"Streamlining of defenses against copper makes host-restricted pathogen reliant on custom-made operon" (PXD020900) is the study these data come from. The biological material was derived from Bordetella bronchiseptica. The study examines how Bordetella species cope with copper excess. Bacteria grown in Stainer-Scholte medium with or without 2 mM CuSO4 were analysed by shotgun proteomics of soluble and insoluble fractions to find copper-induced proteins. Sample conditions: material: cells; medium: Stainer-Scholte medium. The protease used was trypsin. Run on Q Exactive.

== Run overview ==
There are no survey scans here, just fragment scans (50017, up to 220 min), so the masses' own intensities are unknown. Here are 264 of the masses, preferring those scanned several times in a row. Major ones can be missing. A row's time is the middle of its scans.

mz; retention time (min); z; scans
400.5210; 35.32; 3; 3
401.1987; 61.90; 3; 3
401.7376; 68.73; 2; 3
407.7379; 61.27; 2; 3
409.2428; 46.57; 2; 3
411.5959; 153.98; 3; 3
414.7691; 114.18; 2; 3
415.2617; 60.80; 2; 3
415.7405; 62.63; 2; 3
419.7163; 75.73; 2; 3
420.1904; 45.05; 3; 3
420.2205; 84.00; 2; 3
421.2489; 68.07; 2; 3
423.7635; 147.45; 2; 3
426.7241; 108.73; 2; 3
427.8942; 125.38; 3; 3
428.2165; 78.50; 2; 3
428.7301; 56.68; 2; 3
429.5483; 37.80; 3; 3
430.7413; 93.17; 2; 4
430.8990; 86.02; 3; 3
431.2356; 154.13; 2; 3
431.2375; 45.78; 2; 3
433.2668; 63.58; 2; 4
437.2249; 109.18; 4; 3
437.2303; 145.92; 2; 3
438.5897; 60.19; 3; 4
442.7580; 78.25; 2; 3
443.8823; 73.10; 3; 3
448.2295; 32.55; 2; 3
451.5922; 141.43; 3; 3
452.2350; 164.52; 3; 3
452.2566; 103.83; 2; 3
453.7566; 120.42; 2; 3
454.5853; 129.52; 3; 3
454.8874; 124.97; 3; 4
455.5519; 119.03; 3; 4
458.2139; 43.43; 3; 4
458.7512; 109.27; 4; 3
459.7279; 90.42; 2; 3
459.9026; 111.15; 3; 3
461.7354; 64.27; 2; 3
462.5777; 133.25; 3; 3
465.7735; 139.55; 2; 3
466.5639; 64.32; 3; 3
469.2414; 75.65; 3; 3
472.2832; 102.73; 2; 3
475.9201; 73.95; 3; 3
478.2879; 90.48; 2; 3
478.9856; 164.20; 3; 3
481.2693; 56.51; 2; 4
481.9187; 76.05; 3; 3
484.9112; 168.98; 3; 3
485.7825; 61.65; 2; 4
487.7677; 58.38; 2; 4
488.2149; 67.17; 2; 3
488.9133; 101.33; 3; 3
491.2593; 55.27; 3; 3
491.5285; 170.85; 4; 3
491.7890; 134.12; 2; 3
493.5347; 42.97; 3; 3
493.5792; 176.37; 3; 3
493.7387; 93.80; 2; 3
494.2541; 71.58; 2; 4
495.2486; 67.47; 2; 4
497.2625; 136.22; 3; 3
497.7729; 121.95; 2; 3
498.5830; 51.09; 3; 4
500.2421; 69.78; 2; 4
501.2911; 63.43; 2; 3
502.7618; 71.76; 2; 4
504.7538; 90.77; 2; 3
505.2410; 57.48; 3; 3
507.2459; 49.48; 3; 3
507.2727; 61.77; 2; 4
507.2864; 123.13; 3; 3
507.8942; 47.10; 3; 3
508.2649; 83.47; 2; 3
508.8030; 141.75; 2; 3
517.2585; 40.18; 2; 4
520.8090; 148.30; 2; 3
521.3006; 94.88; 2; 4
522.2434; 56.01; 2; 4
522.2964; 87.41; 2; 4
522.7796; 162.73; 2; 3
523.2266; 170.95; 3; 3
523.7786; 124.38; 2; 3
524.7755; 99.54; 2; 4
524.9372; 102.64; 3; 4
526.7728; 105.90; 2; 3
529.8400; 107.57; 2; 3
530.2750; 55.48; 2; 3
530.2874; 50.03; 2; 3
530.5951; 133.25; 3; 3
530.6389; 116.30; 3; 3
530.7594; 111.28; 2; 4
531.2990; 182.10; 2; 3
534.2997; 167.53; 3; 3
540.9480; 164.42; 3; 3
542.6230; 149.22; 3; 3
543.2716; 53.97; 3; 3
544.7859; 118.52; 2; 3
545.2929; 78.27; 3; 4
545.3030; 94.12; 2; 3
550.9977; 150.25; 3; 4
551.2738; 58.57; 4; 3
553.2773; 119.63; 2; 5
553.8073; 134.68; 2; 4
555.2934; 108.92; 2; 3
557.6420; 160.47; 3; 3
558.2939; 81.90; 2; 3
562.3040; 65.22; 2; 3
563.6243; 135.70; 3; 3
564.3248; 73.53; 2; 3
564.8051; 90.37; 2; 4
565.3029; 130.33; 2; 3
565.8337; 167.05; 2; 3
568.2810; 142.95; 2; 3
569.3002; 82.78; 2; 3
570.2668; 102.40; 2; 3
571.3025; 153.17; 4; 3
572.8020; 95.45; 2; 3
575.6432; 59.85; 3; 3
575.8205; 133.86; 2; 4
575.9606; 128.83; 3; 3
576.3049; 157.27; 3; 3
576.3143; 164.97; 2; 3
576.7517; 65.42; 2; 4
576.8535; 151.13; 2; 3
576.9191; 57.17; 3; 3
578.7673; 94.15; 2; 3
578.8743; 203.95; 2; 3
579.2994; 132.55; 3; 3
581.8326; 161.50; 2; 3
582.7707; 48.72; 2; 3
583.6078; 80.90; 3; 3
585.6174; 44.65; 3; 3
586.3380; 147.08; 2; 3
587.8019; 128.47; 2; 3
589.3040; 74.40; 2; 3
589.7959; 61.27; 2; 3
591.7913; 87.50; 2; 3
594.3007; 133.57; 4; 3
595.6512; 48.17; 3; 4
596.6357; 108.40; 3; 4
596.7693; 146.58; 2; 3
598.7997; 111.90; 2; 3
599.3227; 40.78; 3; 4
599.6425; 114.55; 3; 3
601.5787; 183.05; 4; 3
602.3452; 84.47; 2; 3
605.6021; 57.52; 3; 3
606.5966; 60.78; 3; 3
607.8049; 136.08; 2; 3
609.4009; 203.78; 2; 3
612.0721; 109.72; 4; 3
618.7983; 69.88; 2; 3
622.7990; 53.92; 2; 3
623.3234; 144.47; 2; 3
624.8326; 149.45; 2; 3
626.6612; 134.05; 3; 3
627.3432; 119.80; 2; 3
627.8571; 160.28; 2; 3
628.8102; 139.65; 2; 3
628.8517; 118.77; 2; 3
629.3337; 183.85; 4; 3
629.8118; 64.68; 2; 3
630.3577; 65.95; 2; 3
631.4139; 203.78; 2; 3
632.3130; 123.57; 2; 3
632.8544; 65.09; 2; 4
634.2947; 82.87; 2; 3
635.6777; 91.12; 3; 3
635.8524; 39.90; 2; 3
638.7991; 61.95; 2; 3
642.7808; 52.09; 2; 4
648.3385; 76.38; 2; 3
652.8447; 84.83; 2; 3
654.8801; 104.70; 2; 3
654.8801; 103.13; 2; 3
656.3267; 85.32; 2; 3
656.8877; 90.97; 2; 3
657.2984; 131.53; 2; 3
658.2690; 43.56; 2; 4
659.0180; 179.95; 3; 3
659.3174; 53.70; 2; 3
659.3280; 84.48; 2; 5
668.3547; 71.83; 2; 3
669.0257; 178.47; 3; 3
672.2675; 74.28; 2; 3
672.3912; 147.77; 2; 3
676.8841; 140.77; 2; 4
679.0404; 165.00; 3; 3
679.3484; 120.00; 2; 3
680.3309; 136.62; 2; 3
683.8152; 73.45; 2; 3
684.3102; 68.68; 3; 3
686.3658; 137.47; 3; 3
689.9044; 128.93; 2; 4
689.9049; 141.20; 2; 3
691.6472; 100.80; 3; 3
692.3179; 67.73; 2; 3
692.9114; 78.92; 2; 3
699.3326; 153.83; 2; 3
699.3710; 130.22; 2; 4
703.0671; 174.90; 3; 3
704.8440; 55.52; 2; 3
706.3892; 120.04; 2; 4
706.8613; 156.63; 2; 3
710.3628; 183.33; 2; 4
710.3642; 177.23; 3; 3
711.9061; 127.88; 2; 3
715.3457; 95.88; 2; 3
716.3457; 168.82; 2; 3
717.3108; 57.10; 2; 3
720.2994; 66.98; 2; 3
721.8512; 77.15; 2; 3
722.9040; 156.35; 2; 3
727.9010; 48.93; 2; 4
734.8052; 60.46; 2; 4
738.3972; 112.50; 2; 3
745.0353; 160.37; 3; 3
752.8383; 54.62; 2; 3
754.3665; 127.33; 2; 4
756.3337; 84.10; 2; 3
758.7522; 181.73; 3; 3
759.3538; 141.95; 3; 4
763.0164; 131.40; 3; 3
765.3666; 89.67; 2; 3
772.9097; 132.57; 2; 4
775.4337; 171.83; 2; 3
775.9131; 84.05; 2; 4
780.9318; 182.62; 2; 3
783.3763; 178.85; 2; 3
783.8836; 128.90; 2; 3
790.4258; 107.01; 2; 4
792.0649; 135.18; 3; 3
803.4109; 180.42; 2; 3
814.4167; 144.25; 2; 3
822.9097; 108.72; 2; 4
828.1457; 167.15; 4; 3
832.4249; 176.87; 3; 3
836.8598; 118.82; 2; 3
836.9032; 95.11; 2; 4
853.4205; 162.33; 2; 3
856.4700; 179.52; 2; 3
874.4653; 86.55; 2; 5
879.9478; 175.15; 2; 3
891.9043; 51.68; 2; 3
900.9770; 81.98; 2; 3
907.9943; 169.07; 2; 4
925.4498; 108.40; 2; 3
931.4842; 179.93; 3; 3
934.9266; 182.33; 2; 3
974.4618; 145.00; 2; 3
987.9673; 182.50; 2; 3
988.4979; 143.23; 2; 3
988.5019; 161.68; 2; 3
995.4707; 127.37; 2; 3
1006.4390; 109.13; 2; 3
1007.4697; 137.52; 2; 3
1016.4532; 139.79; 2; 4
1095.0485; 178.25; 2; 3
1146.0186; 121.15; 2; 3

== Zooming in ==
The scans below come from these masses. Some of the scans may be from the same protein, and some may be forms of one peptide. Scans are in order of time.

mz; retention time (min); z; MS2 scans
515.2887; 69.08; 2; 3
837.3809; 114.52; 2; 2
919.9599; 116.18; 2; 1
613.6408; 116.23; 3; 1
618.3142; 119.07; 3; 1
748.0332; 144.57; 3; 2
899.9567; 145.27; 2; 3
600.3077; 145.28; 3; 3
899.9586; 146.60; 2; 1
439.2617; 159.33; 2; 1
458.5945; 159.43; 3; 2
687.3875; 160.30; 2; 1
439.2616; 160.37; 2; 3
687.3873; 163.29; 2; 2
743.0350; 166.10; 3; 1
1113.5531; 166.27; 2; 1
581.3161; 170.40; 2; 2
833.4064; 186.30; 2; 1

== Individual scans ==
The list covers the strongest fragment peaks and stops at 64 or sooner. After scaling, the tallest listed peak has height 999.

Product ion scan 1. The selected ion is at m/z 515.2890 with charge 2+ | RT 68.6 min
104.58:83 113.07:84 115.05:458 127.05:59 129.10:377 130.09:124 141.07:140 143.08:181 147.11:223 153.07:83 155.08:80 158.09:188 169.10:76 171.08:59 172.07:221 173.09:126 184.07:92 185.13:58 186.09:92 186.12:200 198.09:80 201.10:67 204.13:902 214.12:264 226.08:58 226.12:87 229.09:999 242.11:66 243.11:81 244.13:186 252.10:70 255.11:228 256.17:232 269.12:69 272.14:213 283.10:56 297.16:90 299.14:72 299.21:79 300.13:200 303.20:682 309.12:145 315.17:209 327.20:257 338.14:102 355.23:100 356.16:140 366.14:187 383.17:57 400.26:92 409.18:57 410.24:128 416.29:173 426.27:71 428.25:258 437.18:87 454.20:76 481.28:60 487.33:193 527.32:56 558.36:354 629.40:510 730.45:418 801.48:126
Leading candidate: GGNATAAALVGK, probability 0.99
Fragment annotation:
115.05  b2
129.10  y1-18
130.09  y1-17
143.08  internal-AA
147.11  y1
155.08  internal-AT-18
158.09  internal-NA-28
172.07  internal-GN
173.09  internal-AT
185.13  internal-AL
186.09  internal-NA
186.12  y2-18
201.10  a3
204.13  y2
214.12  internal-AAA
226.12  internal-ATA-18
229.09  b3
243.11  internal-GNA
244.13  internal-ATA
256.17  internal-AAL
272.14  a4
283.10  b4-17
300.13  b4
303.20  y3
315.17  internal-ATAA
327.20  internal-AAAL
355.23  internal-AALV
383.17  b5-18
416.29  y4
454.20  b6-18
487.33  y5
558.36  y6
629.40  y7
730.45  y8
801.48  y9

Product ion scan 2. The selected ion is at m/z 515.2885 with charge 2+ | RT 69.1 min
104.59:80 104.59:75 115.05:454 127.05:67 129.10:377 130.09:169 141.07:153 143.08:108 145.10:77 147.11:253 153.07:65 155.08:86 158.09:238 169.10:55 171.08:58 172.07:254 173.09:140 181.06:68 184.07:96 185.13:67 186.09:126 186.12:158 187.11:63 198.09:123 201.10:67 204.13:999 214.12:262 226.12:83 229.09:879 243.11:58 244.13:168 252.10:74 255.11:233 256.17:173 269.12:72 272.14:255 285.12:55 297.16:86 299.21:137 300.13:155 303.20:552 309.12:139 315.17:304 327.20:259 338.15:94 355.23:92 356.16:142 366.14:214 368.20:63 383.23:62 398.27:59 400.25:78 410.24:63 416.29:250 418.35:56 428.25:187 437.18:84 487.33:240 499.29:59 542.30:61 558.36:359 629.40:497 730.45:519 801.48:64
Same precursor as scan 1. Recurring here: that scan's y2, y3, y4, y5, y6, y7, y8 and y9.
Leading candidate: GGNATAAALVGK, probability 0.99
Fragment annotation:
115.05  b2
129.10  y1-18
130.09  y1-17
143.08  internal-AA
145.10  internal-AT-28
147.11  y1
155.08  internal-AT-18
158.09  internal-NA-28
172.07  internal-GN
173.09  internal-AT
185.13  internal-AL
186.09  internal-NA
186.12  y2-18
187.11  y2-17
201.10  a3
204.13  y2
214.12  internal-AAA
226.12  internal-ATA-18
229.09  b3
243.11  internal-GNA
244.13  internal-ATA
256.17  internal-AAL
272.14  a4
300.13  b4
303.20  y3
315.17  internal-ATAA
327.20  internal-AAAL
355.23  internal-AALV
398.27  y4-18
416.29  y4
487.33  y5
558.36  y6
629.40  y7
730.45  y8
801.48  y9

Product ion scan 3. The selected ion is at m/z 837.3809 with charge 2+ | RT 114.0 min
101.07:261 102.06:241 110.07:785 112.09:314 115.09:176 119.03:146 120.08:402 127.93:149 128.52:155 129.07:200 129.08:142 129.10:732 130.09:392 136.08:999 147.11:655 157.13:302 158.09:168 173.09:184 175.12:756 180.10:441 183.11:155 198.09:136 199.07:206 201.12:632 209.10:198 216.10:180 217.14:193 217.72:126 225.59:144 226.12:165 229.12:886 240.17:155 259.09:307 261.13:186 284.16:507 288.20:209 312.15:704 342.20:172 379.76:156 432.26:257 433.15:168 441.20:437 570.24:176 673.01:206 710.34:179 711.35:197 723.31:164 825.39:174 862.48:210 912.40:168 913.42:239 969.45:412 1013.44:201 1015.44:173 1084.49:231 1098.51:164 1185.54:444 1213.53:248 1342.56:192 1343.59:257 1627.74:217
Leading candidate: VEIM(ox)SESESELGGYK, probability 0.90
Fragment annotation:
102.06  E immonium
129.10  y1-18
130.09  y1-17
136.08  Y immonium
147.11  y1
201.12  a2
229.12  b2
342.20  b3
969.45  y9
1098.51  y10
1185.54  y11

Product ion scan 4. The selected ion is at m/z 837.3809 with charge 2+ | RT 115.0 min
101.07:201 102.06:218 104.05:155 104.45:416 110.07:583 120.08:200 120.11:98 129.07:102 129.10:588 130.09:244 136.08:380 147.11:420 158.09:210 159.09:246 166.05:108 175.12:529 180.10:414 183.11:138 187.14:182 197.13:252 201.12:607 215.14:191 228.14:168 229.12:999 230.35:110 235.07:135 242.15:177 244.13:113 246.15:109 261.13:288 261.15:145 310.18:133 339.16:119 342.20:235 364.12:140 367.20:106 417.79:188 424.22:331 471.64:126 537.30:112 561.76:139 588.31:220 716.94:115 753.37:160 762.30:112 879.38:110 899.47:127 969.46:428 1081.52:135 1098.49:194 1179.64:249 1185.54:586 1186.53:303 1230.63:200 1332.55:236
Same precursor as scan 3. Recurring here: scan 3's b2, b3, y1, y9, y10 and y11.
Leading candidate: VEIM(ox)SESESELGGYK, probability 0.99
Fragment annotation:
102.06  E immonium
104.05  M immonium
129.10  y1-18
130.09  y1-17
136.08  Y immonium
147.11  y1
201.12  a2
228.14  internal-LGG
229.12  b2
310.18  y2
342.20  b3
364.12  internal-M(ox)SE
367.20  y3
424.22  y4
537.30  y5
753.37  y7
969.46  y9
1098.49  y10
1185.54  y11
1332.55  y12

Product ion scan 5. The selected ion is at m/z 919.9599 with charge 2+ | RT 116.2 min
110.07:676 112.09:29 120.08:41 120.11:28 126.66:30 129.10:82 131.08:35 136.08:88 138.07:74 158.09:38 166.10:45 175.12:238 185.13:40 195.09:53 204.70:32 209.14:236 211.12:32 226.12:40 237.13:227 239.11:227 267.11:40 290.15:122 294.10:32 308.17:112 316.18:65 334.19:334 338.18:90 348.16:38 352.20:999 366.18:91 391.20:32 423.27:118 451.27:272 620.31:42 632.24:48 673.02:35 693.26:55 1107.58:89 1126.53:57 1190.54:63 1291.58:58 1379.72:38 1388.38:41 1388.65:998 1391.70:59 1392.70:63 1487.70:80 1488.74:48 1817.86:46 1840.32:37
Leading candidate: ITHVPTGLVVEC(cam)QDDR, probability 0.90
Fragment annotation:
110.07  H immonium
112.09  R-17 immonium
158.09  y1-17
175.12  y1
209.14  internal-HV-28
211.12  internal-TH-28
237.13  internal-HV
239.11  internal-TH
290.15  y2
334.19  b3-18
338.18  internal-THV
352.20  b3
423.27  a4
451.27  b4
693.26  y5
1190.54  y10
1388.65  y12
1487.70  y13

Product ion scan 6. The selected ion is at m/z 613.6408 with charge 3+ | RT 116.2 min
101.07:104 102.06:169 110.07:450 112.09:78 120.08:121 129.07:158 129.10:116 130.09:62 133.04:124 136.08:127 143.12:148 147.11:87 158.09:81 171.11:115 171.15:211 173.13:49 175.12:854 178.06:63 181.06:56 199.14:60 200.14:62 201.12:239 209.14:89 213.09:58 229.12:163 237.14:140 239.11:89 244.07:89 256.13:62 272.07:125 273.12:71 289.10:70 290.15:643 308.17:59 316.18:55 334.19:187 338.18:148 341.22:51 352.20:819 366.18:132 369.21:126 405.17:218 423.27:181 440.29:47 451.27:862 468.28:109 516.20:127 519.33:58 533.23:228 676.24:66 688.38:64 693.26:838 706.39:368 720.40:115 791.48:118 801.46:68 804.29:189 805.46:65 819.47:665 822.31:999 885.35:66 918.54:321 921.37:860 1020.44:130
The same neutral mass as scan 5, at another charge and at about the same time. Shared peaks include scan 5's b3, b4, y1, y2 and y5.
Leading candidate: ITHVPTGLVVEC(cam)QDDR, probability 0.99
Fragment annotation:
101.07  Q immonium
102.06  E immonium
110.07  H immonium
112.09  R-17 immonium
133.04  C(cam) immonium
143.12  internal-GL-28
158.09  y1-17
171.11  internal-GL
171.15  internal-VV-28
175.12  y1
199.14  internal-VV
201.12  internal-VE-28
209.14  internal-HV-28
229.12  internal-VE
237.14  internal-HV
239.11  internal-TH
256.13  internal-PTG
273.12  y2-17
289.10  internal-C(cam)Q
290.15  y2
334.19  b3-18
338.18  internal-THV
352.20  b3
369.21  internal-PTGL
405.17  y3
423.27  a4
451.27  b4
468.28  internal-PTGLV
516.20  y4-17
533.23  y4
676.24  y5-17
688.38  b7-18
693.26  y5
706.39  b7
791.48  a8
801.46  b8-18
804.29  y6-18
819.47  b8
822.31  y6
918.54  b9
921.37  y7
1020.44  y8

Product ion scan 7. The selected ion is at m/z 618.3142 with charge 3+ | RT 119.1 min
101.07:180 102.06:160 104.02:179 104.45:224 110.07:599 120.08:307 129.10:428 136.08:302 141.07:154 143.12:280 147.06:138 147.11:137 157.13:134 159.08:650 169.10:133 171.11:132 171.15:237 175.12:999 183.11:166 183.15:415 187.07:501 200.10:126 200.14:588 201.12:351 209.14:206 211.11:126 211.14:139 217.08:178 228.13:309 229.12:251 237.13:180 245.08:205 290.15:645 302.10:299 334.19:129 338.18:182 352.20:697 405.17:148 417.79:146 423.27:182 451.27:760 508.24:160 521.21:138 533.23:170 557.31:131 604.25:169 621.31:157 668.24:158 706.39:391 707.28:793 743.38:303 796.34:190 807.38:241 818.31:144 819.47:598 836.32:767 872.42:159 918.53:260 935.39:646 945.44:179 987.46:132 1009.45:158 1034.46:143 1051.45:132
Relative to scan 5, this peptide measures about 14.02 Da heavier. Shared peaks include that scan's b3, b4, y1 and y2. Moved by the same mass: that scan's y5 to 707.28.
Leading candidate: ITHVPTGLVVEC(pam)QDDR, probability 0.90
Fragment annotation:
101.07  Q immonium
102.06  E immonium
110.07  H immonium
141.07  internal-TG-18
143.12  internal-GL-28
159.08  internal-TG
171.11  internal-GL
175.12  y1
201.12  internal-VE-28
209.14  internal-HV-28
211.11  internal-VE-18
229.12  internal-VE
237.13  internal-HV
290.15  y2
334.19  b3-18
338.18  internal-THV
352.20  b3
405.17  y3
423.27  a4
451.27  b4
533.23  y4
706.39  b7
707.28  y5
818.31  y6-18
819.47  b8
836.32  y6
918.53  b9
935.39  y7
1034.46  y8

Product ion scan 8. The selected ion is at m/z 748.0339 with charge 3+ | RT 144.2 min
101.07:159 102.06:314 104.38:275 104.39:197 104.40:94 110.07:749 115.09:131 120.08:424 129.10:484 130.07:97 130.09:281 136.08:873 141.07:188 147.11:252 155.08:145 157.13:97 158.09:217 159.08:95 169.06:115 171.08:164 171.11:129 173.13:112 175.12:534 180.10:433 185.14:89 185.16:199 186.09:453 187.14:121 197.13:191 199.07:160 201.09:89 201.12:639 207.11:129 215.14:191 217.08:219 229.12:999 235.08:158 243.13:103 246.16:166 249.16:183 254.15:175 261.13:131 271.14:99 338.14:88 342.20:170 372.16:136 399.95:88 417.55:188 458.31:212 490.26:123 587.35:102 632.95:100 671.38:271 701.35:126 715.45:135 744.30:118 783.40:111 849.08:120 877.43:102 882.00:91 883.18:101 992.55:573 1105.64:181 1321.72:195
Relative to scan 3, this peptide measures about 568.33 Da heavier. Recurring here: that scan's b2 and b3. Moved by the same mass: scan 3's y1 to 715.45 (y6 here).
Leading candidate: VEIM(ox)SESESELGGYKEVIAR, probability 0.99
Fragment annotation:
102.06  E immonium
136.08  Y immonium
158.09  y1-17
175.12  y1
201.12  a2
229.12  b2
246.16  y2
342.20  b3
458.31  y4
587.35  y5
715.45  y6
877.43  y16(2+)
992.55  y9
1105.64  y10
1321.72  y12

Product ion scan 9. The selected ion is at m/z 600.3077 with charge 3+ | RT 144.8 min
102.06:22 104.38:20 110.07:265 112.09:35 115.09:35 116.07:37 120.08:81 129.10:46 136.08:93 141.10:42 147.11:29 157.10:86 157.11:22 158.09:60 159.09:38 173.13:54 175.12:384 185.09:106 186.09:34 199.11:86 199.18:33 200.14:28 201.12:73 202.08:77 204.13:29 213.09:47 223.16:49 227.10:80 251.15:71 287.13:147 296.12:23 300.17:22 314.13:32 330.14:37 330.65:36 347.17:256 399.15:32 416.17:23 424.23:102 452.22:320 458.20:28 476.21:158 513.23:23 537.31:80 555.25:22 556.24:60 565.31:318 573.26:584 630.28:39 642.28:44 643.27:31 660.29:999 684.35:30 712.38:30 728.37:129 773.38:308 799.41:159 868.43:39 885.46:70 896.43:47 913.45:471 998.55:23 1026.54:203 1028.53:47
Leading candidate: SNLHIYANIISPEGDR, probability 0.99
Fragment annotation:
102.06  E immonium
110.07  H immonium
112.09  R-17 immonium
136.08  Y immonium
157.10  internal-SP-28
157.11  y1-18
158.09  y1-17
173.13  internal-IS-28
175.12  y1
185.09  internal-SP
186.09  internal-AN
199.11  internal-PE-28
201.12  internal-IS
202.08  b2
223.16  internal-LH-28
227.10  internal-PE
251.15  internal-LH
287.13  y5(2+)
296.12  internal-SPE-18
314.13  internal-SPE
330.14  y3-17
330.65  y6(2+)
347.17  y3
399.15  internal-PEGD
424.23  a4
452.22  b4
458.20  y4-18
476.21  y4
537.31  a5
555.25  y5-18
556.24  y5-17
565.31  b5
573.26  y5
642.28  y6-18
643.27  y6-17
660.29  y6
728.37  b6
773.38  y7
799.41  b7
885.46  a8
896.43  b8-17
913.45  b8
998.55  a9
1026.54  b9

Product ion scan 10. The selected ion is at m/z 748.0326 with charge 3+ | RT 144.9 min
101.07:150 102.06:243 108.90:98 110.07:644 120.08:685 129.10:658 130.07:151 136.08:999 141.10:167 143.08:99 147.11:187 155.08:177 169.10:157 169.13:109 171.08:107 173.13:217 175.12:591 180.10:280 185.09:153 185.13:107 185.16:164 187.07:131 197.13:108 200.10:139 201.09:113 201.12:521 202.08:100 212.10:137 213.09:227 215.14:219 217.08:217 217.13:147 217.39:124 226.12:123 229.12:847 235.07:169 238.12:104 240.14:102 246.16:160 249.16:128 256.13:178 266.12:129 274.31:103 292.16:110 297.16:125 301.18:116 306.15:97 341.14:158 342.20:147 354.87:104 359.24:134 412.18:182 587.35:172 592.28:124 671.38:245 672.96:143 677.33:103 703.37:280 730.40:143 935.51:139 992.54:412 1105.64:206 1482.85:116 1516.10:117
The same precursor as scan 8. Shared peaks include that scan's b2, b3, y1, y2, y5 and y10.
Leading candidate: VEIM(ox)SESESELGGYKEVIAR, probability 0.90
Fragment annotation:
102.06  E immonium
136.08  Y immonium
175.12  y1
201.12  a2
229.12  b2
246.16  y2
342.20  b3
359.24  y3
587.35  y5
1105.64  y10

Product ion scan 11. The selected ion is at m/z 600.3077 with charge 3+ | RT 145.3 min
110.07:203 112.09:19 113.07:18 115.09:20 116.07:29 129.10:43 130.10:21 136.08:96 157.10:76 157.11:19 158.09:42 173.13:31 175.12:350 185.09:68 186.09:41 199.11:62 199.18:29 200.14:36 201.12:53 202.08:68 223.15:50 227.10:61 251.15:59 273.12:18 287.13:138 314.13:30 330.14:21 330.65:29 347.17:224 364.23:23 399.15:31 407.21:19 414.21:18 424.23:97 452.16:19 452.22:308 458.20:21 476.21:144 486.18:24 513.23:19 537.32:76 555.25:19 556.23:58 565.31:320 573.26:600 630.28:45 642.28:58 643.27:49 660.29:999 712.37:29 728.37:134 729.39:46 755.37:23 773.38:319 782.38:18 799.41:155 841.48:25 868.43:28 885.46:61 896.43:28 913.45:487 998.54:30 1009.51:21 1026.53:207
The same precursor as scan 9. Shared peaks include scan 9's y1, y3, y4, y5, y5(2+), y6, y6(2+) and y7.
Leading candidate: SNLHIYANIISPEGDR, probability 0.99
Fragment annotation:
110.07  H immonium
112.09  R-17 immonium
136.08  Y immonium
157.10  internal-SP-28
157.11  y1-18
158.09  y1-17
173.13  internal-IS-28
175.12  y1
185.09  internal-SP
186.09  internal-AN
199.11  internal-PE-28
201.12  internal-IS
202.08  b2
223.15  internal-LH-28
227.10  internal-PE
251.15  internal-LH
273.12  y2-17
287.13  y5(2+)
314.13  internal-SPE
330.14  y3-17
330.65  y6(2+)
347.17  y3
364.23  internal-LHI
399.15  internal-PEGD
414.21  internal-HIY
424.23  a4
452.22  b4
458.20  y4-18
476.21  y4
537.32  a5
555.25  y5-18
556.23  y5-17
565.31  b5
573.26  y5
642.28  y6-18
660.29  y6
728.37  b6
755.37  y7-18
773.38  y7
782.38  b7-17
799.41  b7
885.46  a8
896.43  b8-17
913.45  b8
998.54  a9
1009.51  b9-17
1026.53  b9

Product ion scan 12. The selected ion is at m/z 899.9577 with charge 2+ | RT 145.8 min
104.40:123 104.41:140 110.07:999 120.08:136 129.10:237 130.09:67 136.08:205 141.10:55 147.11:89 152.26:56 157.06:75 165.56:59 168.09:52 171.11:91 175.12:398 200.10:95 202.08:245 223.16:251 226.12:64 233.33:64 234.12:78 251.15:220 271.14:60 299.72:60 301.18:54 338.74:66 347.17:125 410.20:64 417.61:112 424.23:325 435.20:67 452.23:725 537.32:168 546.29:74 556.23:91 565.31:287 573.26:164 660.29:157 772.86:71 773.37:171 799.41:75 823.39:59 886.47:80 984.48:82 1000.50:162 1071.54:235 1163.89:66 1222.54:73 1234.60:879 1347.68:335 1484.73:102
Same neutral mass as scan 9, at another charge. Shared peaks include scan 9's b4, b5, b7, y1, y3, y5, y6 and y7.
Leading candidate: SNLHIYANIISPEGDR, probability 0.99
Fragment annotation:
110.07  H immonium
136.08  Y immonium
175.12  y1
202.08  b2
223.16  internal-LH-28
251.15  internal-LH
347.17  y3
424.23  a4
435.20  b4-17
452.23  b4
537.32  a5
556.23  y5-17
565.31  b5
573.26  y5
660.29  y6
773.37  y7
799.41  b7
886.47  y8
1000.50  y9
1071.54  y10
1234.60  y11
1347.68  y12
1484.73  y13

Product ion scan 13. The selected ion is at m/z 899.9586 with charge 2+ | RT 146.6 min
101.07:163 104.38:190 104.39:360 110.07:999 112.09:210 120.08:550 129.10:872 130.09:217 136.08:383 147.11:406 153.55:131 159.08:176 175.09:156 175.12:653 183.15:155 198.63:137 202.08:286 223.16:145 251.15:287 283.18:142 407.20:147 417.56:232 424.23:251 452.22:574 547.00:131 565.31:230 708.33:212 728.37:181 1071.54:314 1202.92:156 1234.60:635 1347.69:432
Same neutral mass as scan 9, at another charge, but 2 min later. Shared peaks include that scan's b2, b4, b5, b6 and y1.
Leading candidate: SNLHIYANIISPEGDR, probability 0.90
Fragment annotation:
110.07  H immonium
112.09  R-17 immonium
136.08  Y immonium
175.12  y1
202.08  b2
223.16  internal-LH-28
251.15  internal-LH
424.23  a4
452.22  b4
565.31  b5
728.37  b6
1071.54  y10
1234.60  y11
1347.69  y12

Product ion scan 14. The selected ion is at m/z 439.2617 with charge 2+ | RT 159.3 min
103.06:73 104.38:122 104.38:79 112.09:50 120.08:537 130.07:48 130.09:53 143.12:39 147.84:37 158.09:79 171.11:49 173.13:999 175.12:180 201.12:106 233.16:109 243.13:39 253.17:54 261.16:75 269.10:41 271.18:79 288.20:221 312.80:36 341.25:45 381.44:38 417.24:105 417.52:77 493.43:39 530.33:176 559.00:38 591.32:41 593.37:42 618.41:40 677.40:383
Leading candidate: SLFLEIR, probability 0.99
Fragment annotation:
112.09  R-17 immonium
120.08  F immonium
158.09  y1-17
173.13  a2
175.12  y1
201.12  b2
233.16  internal-LF-28
243.13  internal-LE
261.16  internal-LF
271.18  y2-17
288.20  y2
417.24  y3
530.33  y4
677.40  y5

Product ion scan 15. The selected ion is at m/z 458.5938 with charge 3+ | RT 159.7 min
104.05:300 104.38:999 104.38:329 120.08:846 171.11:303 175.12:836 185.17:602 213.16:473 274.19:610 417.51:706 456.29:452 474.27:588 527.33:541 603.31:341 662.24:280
Leading candidate: VLVSASTLEAEVR, probability 0.90
Fragment annotation:
175.12  y1
185.17  a2
213.16  b2
274.19  y2
474.27  y4
603.31  y5

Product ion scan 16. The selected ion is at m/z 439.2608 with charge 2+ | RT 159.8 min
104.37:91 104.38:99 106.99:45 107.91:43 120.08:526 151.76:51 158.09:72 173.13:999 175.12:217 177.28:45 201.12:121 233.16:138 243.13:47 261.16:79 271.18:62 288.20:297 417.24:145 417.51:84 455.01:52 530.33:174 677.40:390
The same precursor as scan 14. Shared peaks include scan 14's b2, y1, y2, y3, y4 and y5.
Leading candidate: SLFLEIR, probability 0.99
Fragment annotation:
120.08  F immonium
158.09  y1-17
173.13  a2
175.12  y1
201.12  b2
233.16  internal-LF-28
243.13  internal-LE
261.16  internal-LF
271.18  y2-17
288.20  y2
417.24  y3
530.33  y4
677.40  y5

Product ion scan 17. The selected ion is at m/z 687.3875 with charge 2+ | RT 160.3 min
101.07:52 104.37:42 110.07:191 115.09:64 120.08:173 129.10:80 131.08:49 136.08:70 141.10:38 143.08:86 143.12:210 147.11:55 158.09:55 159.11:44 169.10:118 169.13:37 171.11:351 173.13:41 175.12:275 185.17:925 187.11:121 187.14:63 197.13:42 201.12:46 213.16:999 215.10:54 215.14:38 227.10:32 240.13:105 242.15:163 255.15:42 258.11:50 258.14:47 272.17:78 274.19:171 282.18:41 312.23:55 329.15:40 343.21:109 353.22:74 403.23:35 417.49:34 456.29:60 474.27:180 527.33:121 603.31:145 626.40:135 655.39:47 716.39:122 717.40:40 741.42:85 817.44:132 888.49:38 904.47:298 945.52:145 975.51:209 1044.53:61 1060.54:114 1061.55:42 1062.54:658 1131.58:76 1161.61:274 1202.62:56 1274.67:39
The same neutral mass as scan 15, at another charge. Recurring here: that scan's b2, y1, y2, y4 and y5.
Leading candidate: VLVSASTLEAEVR, probability 0.99
Fragment annotation:
158.09  y1-17
159.11  internal-VS-28
169.10  internal-VS-18
175.12  y1
185.17  a2
187.11  internal-VS
187.14  internal-TL-28
197.13  internal-TL-18
213.16  b2
215.14  internal-TL
240.13  internal-VSA-18
258.14  internal-VSA
274.19  y2
312.23  b3
403.23  y3
474.27  y4
603.31  y5
716.39  y6
817.44  y7
904.47  y8
975.51  y9
1044.53  y10-18
1062.54  y10
1161.61  y11

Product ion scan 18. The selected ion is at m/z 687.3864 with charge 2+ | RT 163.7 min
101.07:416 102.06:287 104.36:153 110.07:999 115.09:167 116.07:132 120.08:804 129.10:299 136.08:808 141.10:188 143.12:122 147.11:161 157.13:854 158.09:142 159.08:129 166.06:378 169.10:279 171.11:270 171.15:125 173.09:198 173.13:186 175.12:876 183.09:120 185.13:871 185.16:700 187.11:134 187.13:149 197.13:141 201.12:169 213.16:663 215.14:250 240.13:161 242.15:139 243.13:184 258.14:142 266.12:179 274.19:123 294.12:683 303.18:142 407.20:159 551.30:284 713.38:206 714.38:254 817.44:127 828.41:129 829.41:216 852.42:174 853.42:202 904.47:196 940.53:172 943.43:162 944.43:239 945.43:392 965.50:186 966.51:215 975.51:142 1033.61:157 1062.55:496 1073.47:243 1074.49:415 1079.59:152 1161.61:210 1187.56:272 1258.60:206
The same neutral mass as scan 15, in a different charge state, but 4 min later. Recurring here: scan 15's b2, y1 and y2.
Leading candidate: VLVSASTLEAEVR, probability 0.99
Fragment annotation:
102.06  E immonium
158.09  y1-17
175.12  y1
185.16  a2
213.16  b2
274.19  y2
817.44  y7
904.47  y8
975.51  y9
1062.55  y10
1161.61  y11

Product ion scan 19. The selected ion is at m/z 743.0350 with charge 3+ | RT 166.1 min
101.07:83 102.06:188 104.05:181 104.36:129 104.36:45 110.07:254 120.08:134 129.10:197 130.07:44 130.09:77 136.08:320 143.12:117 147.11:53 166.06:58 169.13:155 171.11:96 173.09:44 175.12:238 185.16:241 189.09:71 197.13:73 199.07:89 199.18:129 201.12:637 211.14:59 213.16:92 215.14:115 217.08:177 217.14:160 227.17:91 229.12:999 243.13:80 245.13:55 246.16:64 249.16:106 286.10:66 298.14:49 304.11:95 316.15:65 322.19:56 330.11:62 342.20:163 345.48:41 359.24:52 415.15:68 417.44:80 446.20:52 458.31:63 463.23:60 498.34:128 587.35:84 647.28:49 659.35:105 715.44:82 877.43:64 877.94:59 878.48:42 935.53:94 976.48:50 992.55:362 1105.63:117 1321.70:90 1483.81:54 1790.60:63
Leading candidate: VEIMSESESELGGYKEVIAR as its M+1 isotope, probability 0.99
Fragment annotation:
102.06  E immonium
104.05  M immonium
136.08  Y immonium
143.12  internal-LG-28
171.11  internal-LG
175.12  y1
185.16  internal-VI-28
189.09  internal-SE-28
199.07  internal-SE-18
201.12  a2
213.16  internal-VI
215.14  internal-EI-28
217.08  internal-SE
217.14  internal-IM-28
229.12  b2
243.13  internal-EI
245.13  internal-IM
246.16  y2
286.10  internal-SES-18
304.11  internal-SES
342.20  b3
359.24  y3
458.31  y4
587.35  y5
715.44  y6
877.43  y16(2+)
935.53  y8
992.55  y9
1105.63  y10
1321.70  y12

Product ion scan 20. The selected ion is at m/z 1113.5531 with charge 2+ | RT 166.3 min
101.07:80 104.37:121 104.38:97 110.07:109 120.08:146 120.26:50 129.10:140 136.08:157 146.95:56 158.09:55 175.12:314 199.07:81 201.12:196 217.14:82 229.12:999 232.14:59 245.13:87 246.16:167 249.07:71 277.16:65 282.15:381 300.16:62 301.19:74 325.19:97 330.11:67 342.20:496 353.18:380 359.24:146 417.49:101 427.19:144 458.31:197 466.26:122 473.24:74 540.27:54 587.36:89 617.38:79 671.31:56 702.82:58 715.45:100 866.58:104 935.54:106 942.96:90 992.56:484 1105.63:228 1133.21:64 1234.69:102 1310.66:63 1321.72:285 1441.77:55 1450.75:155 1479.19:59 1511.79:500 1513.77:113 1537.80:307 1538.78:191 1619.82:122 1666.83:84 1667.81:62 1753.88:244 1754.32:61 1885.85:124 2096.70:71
Against scan 10, this peptide measures about 15.98 Da lighter. Recurring here: scan 10's b2, b3, y1, y2, y3, y5 and y10.
Leading candidate: VEIMSESESELGGYKEVIAR, probability 0.99
Fragment annotation:
136.08  Y immonium
158.09  y1-17
175.12  y1
201.12  a2
217.14  internal-IM-28
229.12  b2
245.13  internal-IM
246.16  y2
282.15  internal-ELG-18
300.16  internal-ELG
342.20  b3
359.24  y3
458.31  y4
473.24  b4
587.36  y5
671.31  b6-18
715.45  y6
935.54  y8
942.96  y17(2+)
992.56  y9
1105.63  y10
1234.69  y11
1321.72  y12
1450.75  y13
1537.80  y14
1666.83  y15
1753.88  y16

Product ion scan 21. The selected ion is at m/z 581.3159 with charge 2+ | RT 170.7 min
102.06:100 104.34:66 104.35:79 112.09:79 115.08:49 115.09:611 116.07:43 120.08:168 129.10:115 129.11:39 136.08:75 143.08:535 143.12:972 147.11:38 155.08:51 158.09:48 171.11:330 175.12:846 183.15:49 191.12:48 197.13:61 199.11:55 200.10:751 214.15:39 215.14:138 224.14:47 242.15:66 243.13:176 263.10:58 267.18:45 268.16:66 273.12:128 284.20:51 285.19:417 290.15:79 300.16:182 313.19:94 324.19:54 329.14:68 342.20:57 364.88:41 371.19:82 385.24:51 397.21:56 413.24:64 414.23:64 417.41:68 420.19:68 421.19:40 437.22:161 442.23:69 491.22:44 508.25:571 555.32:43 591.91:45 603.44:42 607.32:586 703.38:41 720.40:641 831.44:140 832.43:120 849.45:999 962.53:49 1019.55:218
Leading candidate: AAGIELVAFDR, probability 0.99
Fragment annotation:
102.06  E immonium
112.09  R-17 immonium
115.09  a2
120.08  F immonium
143.08  b2
143.12  internal-GI-28
158.09  y1-17
171.11  internal-GI
175.12  y1
200.10  b3
215.14  internal-IE-28
242.15  internal-AGI
243.13  internal-IE
263.10  internal-FD
273.12  y2-17
284.20  internal-LVA
285.19  a4
290.15  y2
300.16  internal-GIE
313.19  b4
324.19  internal-ELV-18
342.20  internal-ELV
371.19  internal-AGIE
413.24  internal-GIEL
414.23  a5
420.19  y3-17
437.22  y3
442.23  b5
491.22  y4-17
508.25  y4
555.32  b6
607.32  y5
703.38  y6-17
720.40  y6
831.44  y7-18
849.45  y7
962.53  y8
1019.55  y9

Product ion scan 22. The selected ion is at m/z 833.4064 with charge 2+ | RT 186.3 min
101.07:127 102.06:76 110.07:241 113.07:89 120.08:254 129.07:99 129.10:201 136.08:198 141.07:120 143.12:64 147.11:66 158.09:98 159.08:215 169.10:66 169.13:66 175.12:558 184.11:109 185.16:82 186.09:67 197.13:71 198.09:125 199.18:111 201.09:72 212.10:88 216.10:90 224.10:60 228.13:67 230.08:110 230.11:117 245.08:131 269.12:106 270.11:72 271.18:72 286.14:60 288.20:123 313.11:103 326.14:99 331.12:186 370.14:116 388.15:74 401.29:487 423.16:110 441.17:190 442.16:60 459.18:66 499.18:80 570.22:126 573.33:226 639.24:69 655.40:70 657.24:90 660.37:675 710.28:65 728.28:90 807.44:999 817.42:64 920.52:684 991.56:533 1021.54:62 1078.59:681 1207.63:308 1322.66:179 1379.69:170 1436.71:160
Leading candidate: AGTGGDESALFSGDLLR, probability 0.99
Fragment annotation:
101.07  a2
102.06  E immonium
120.08  F immonium
129.07  b2
141.07  internal-GT-18
158.09  y1-17
159.08  internal-GT
175.12  y1
198.09  internal-GTG-18
212.10  b3-18
216.10  internal-GTG
230.08  internal-GGD
230.11  b3
245.08  internal-DE
269.12  b4-18
271.18  y2-17
286.14  internal-GDL
288.20  y2
326.14  b5-18
331.12  internal-TGGD
401.29  y3
441.17  b6-18
459.18  b6
570.22  b7-18
573.33  y5
657.24  b8-18
660.37  y6
728.28  b9-18
807.44  y7
920.52  y8
991.56  y9
1078.59  y10
1207.63  y11
1322.66  y12
1379.69  y13
1436.71  y14

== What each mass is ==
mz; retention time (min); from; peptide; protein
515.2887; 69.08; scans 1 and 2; GGNATAAALVGK; rplR
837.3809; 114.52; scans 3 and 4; VEIM(ox)SESESELGGYK; prfA
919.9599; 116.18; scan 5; ITHVPTGLVVEC(cam)QDDR; prfA
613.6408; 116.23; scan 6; ITHVPTGLVVEC(cam)QDDR; prfA
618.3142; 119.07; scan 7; ITHVPTGLVVEC(pam)QDDR; prfA
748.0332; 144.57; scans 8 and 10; VEIM(ox)SESESELGGYKEVIAR; prfA
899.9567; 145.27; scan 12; SNLHIYANIISPEGDR; rplR
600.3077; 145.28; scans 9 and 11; SNLHIYANIISPEGDR; rplR
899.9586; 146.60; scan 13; SNLHIYANIISPEGDR; rplR
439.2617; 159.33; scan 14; SLFLEIR; prfA
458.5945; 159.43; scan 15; VLVSASTLEAEVR; rplR
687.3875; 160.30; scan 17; VLVSASTLEAEVR; rplR
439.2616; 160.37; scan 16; SLFLEIR; prfA
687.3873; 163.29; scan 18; VLVSASTLEAEVR; rplR
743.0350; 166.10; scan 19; VEIMSESESELGGYKEVIAR as its M+1 isotope; prfA
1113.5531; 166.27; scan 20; VEIMSESESELGGYKEVIAR; prfA
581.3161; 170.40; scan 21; AAGIELVAFDR; rplR
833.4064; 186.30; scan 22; AGTGGDESALFSGDLLR; prfA

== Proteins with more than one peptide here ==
- Scans 1, 2, 9, 11, 12, 13, 15, 17, 18 and 21: 4 peptides of Large ribosomal subunit protein uL18 (rplR, Q7WRA7). These scans cover residues 31-59, 68-79 and 87-97 of its 120 residues.
- Scans 3, 4, 5, 6, 7, 8, 10, 14, 16, 19, 20 and 22: 5 peptides of Peptide chain release factor 1 (prfA, Q7WQE9). These scans cover residues 110-133, 146-165 and 246-261 of its 360 residues.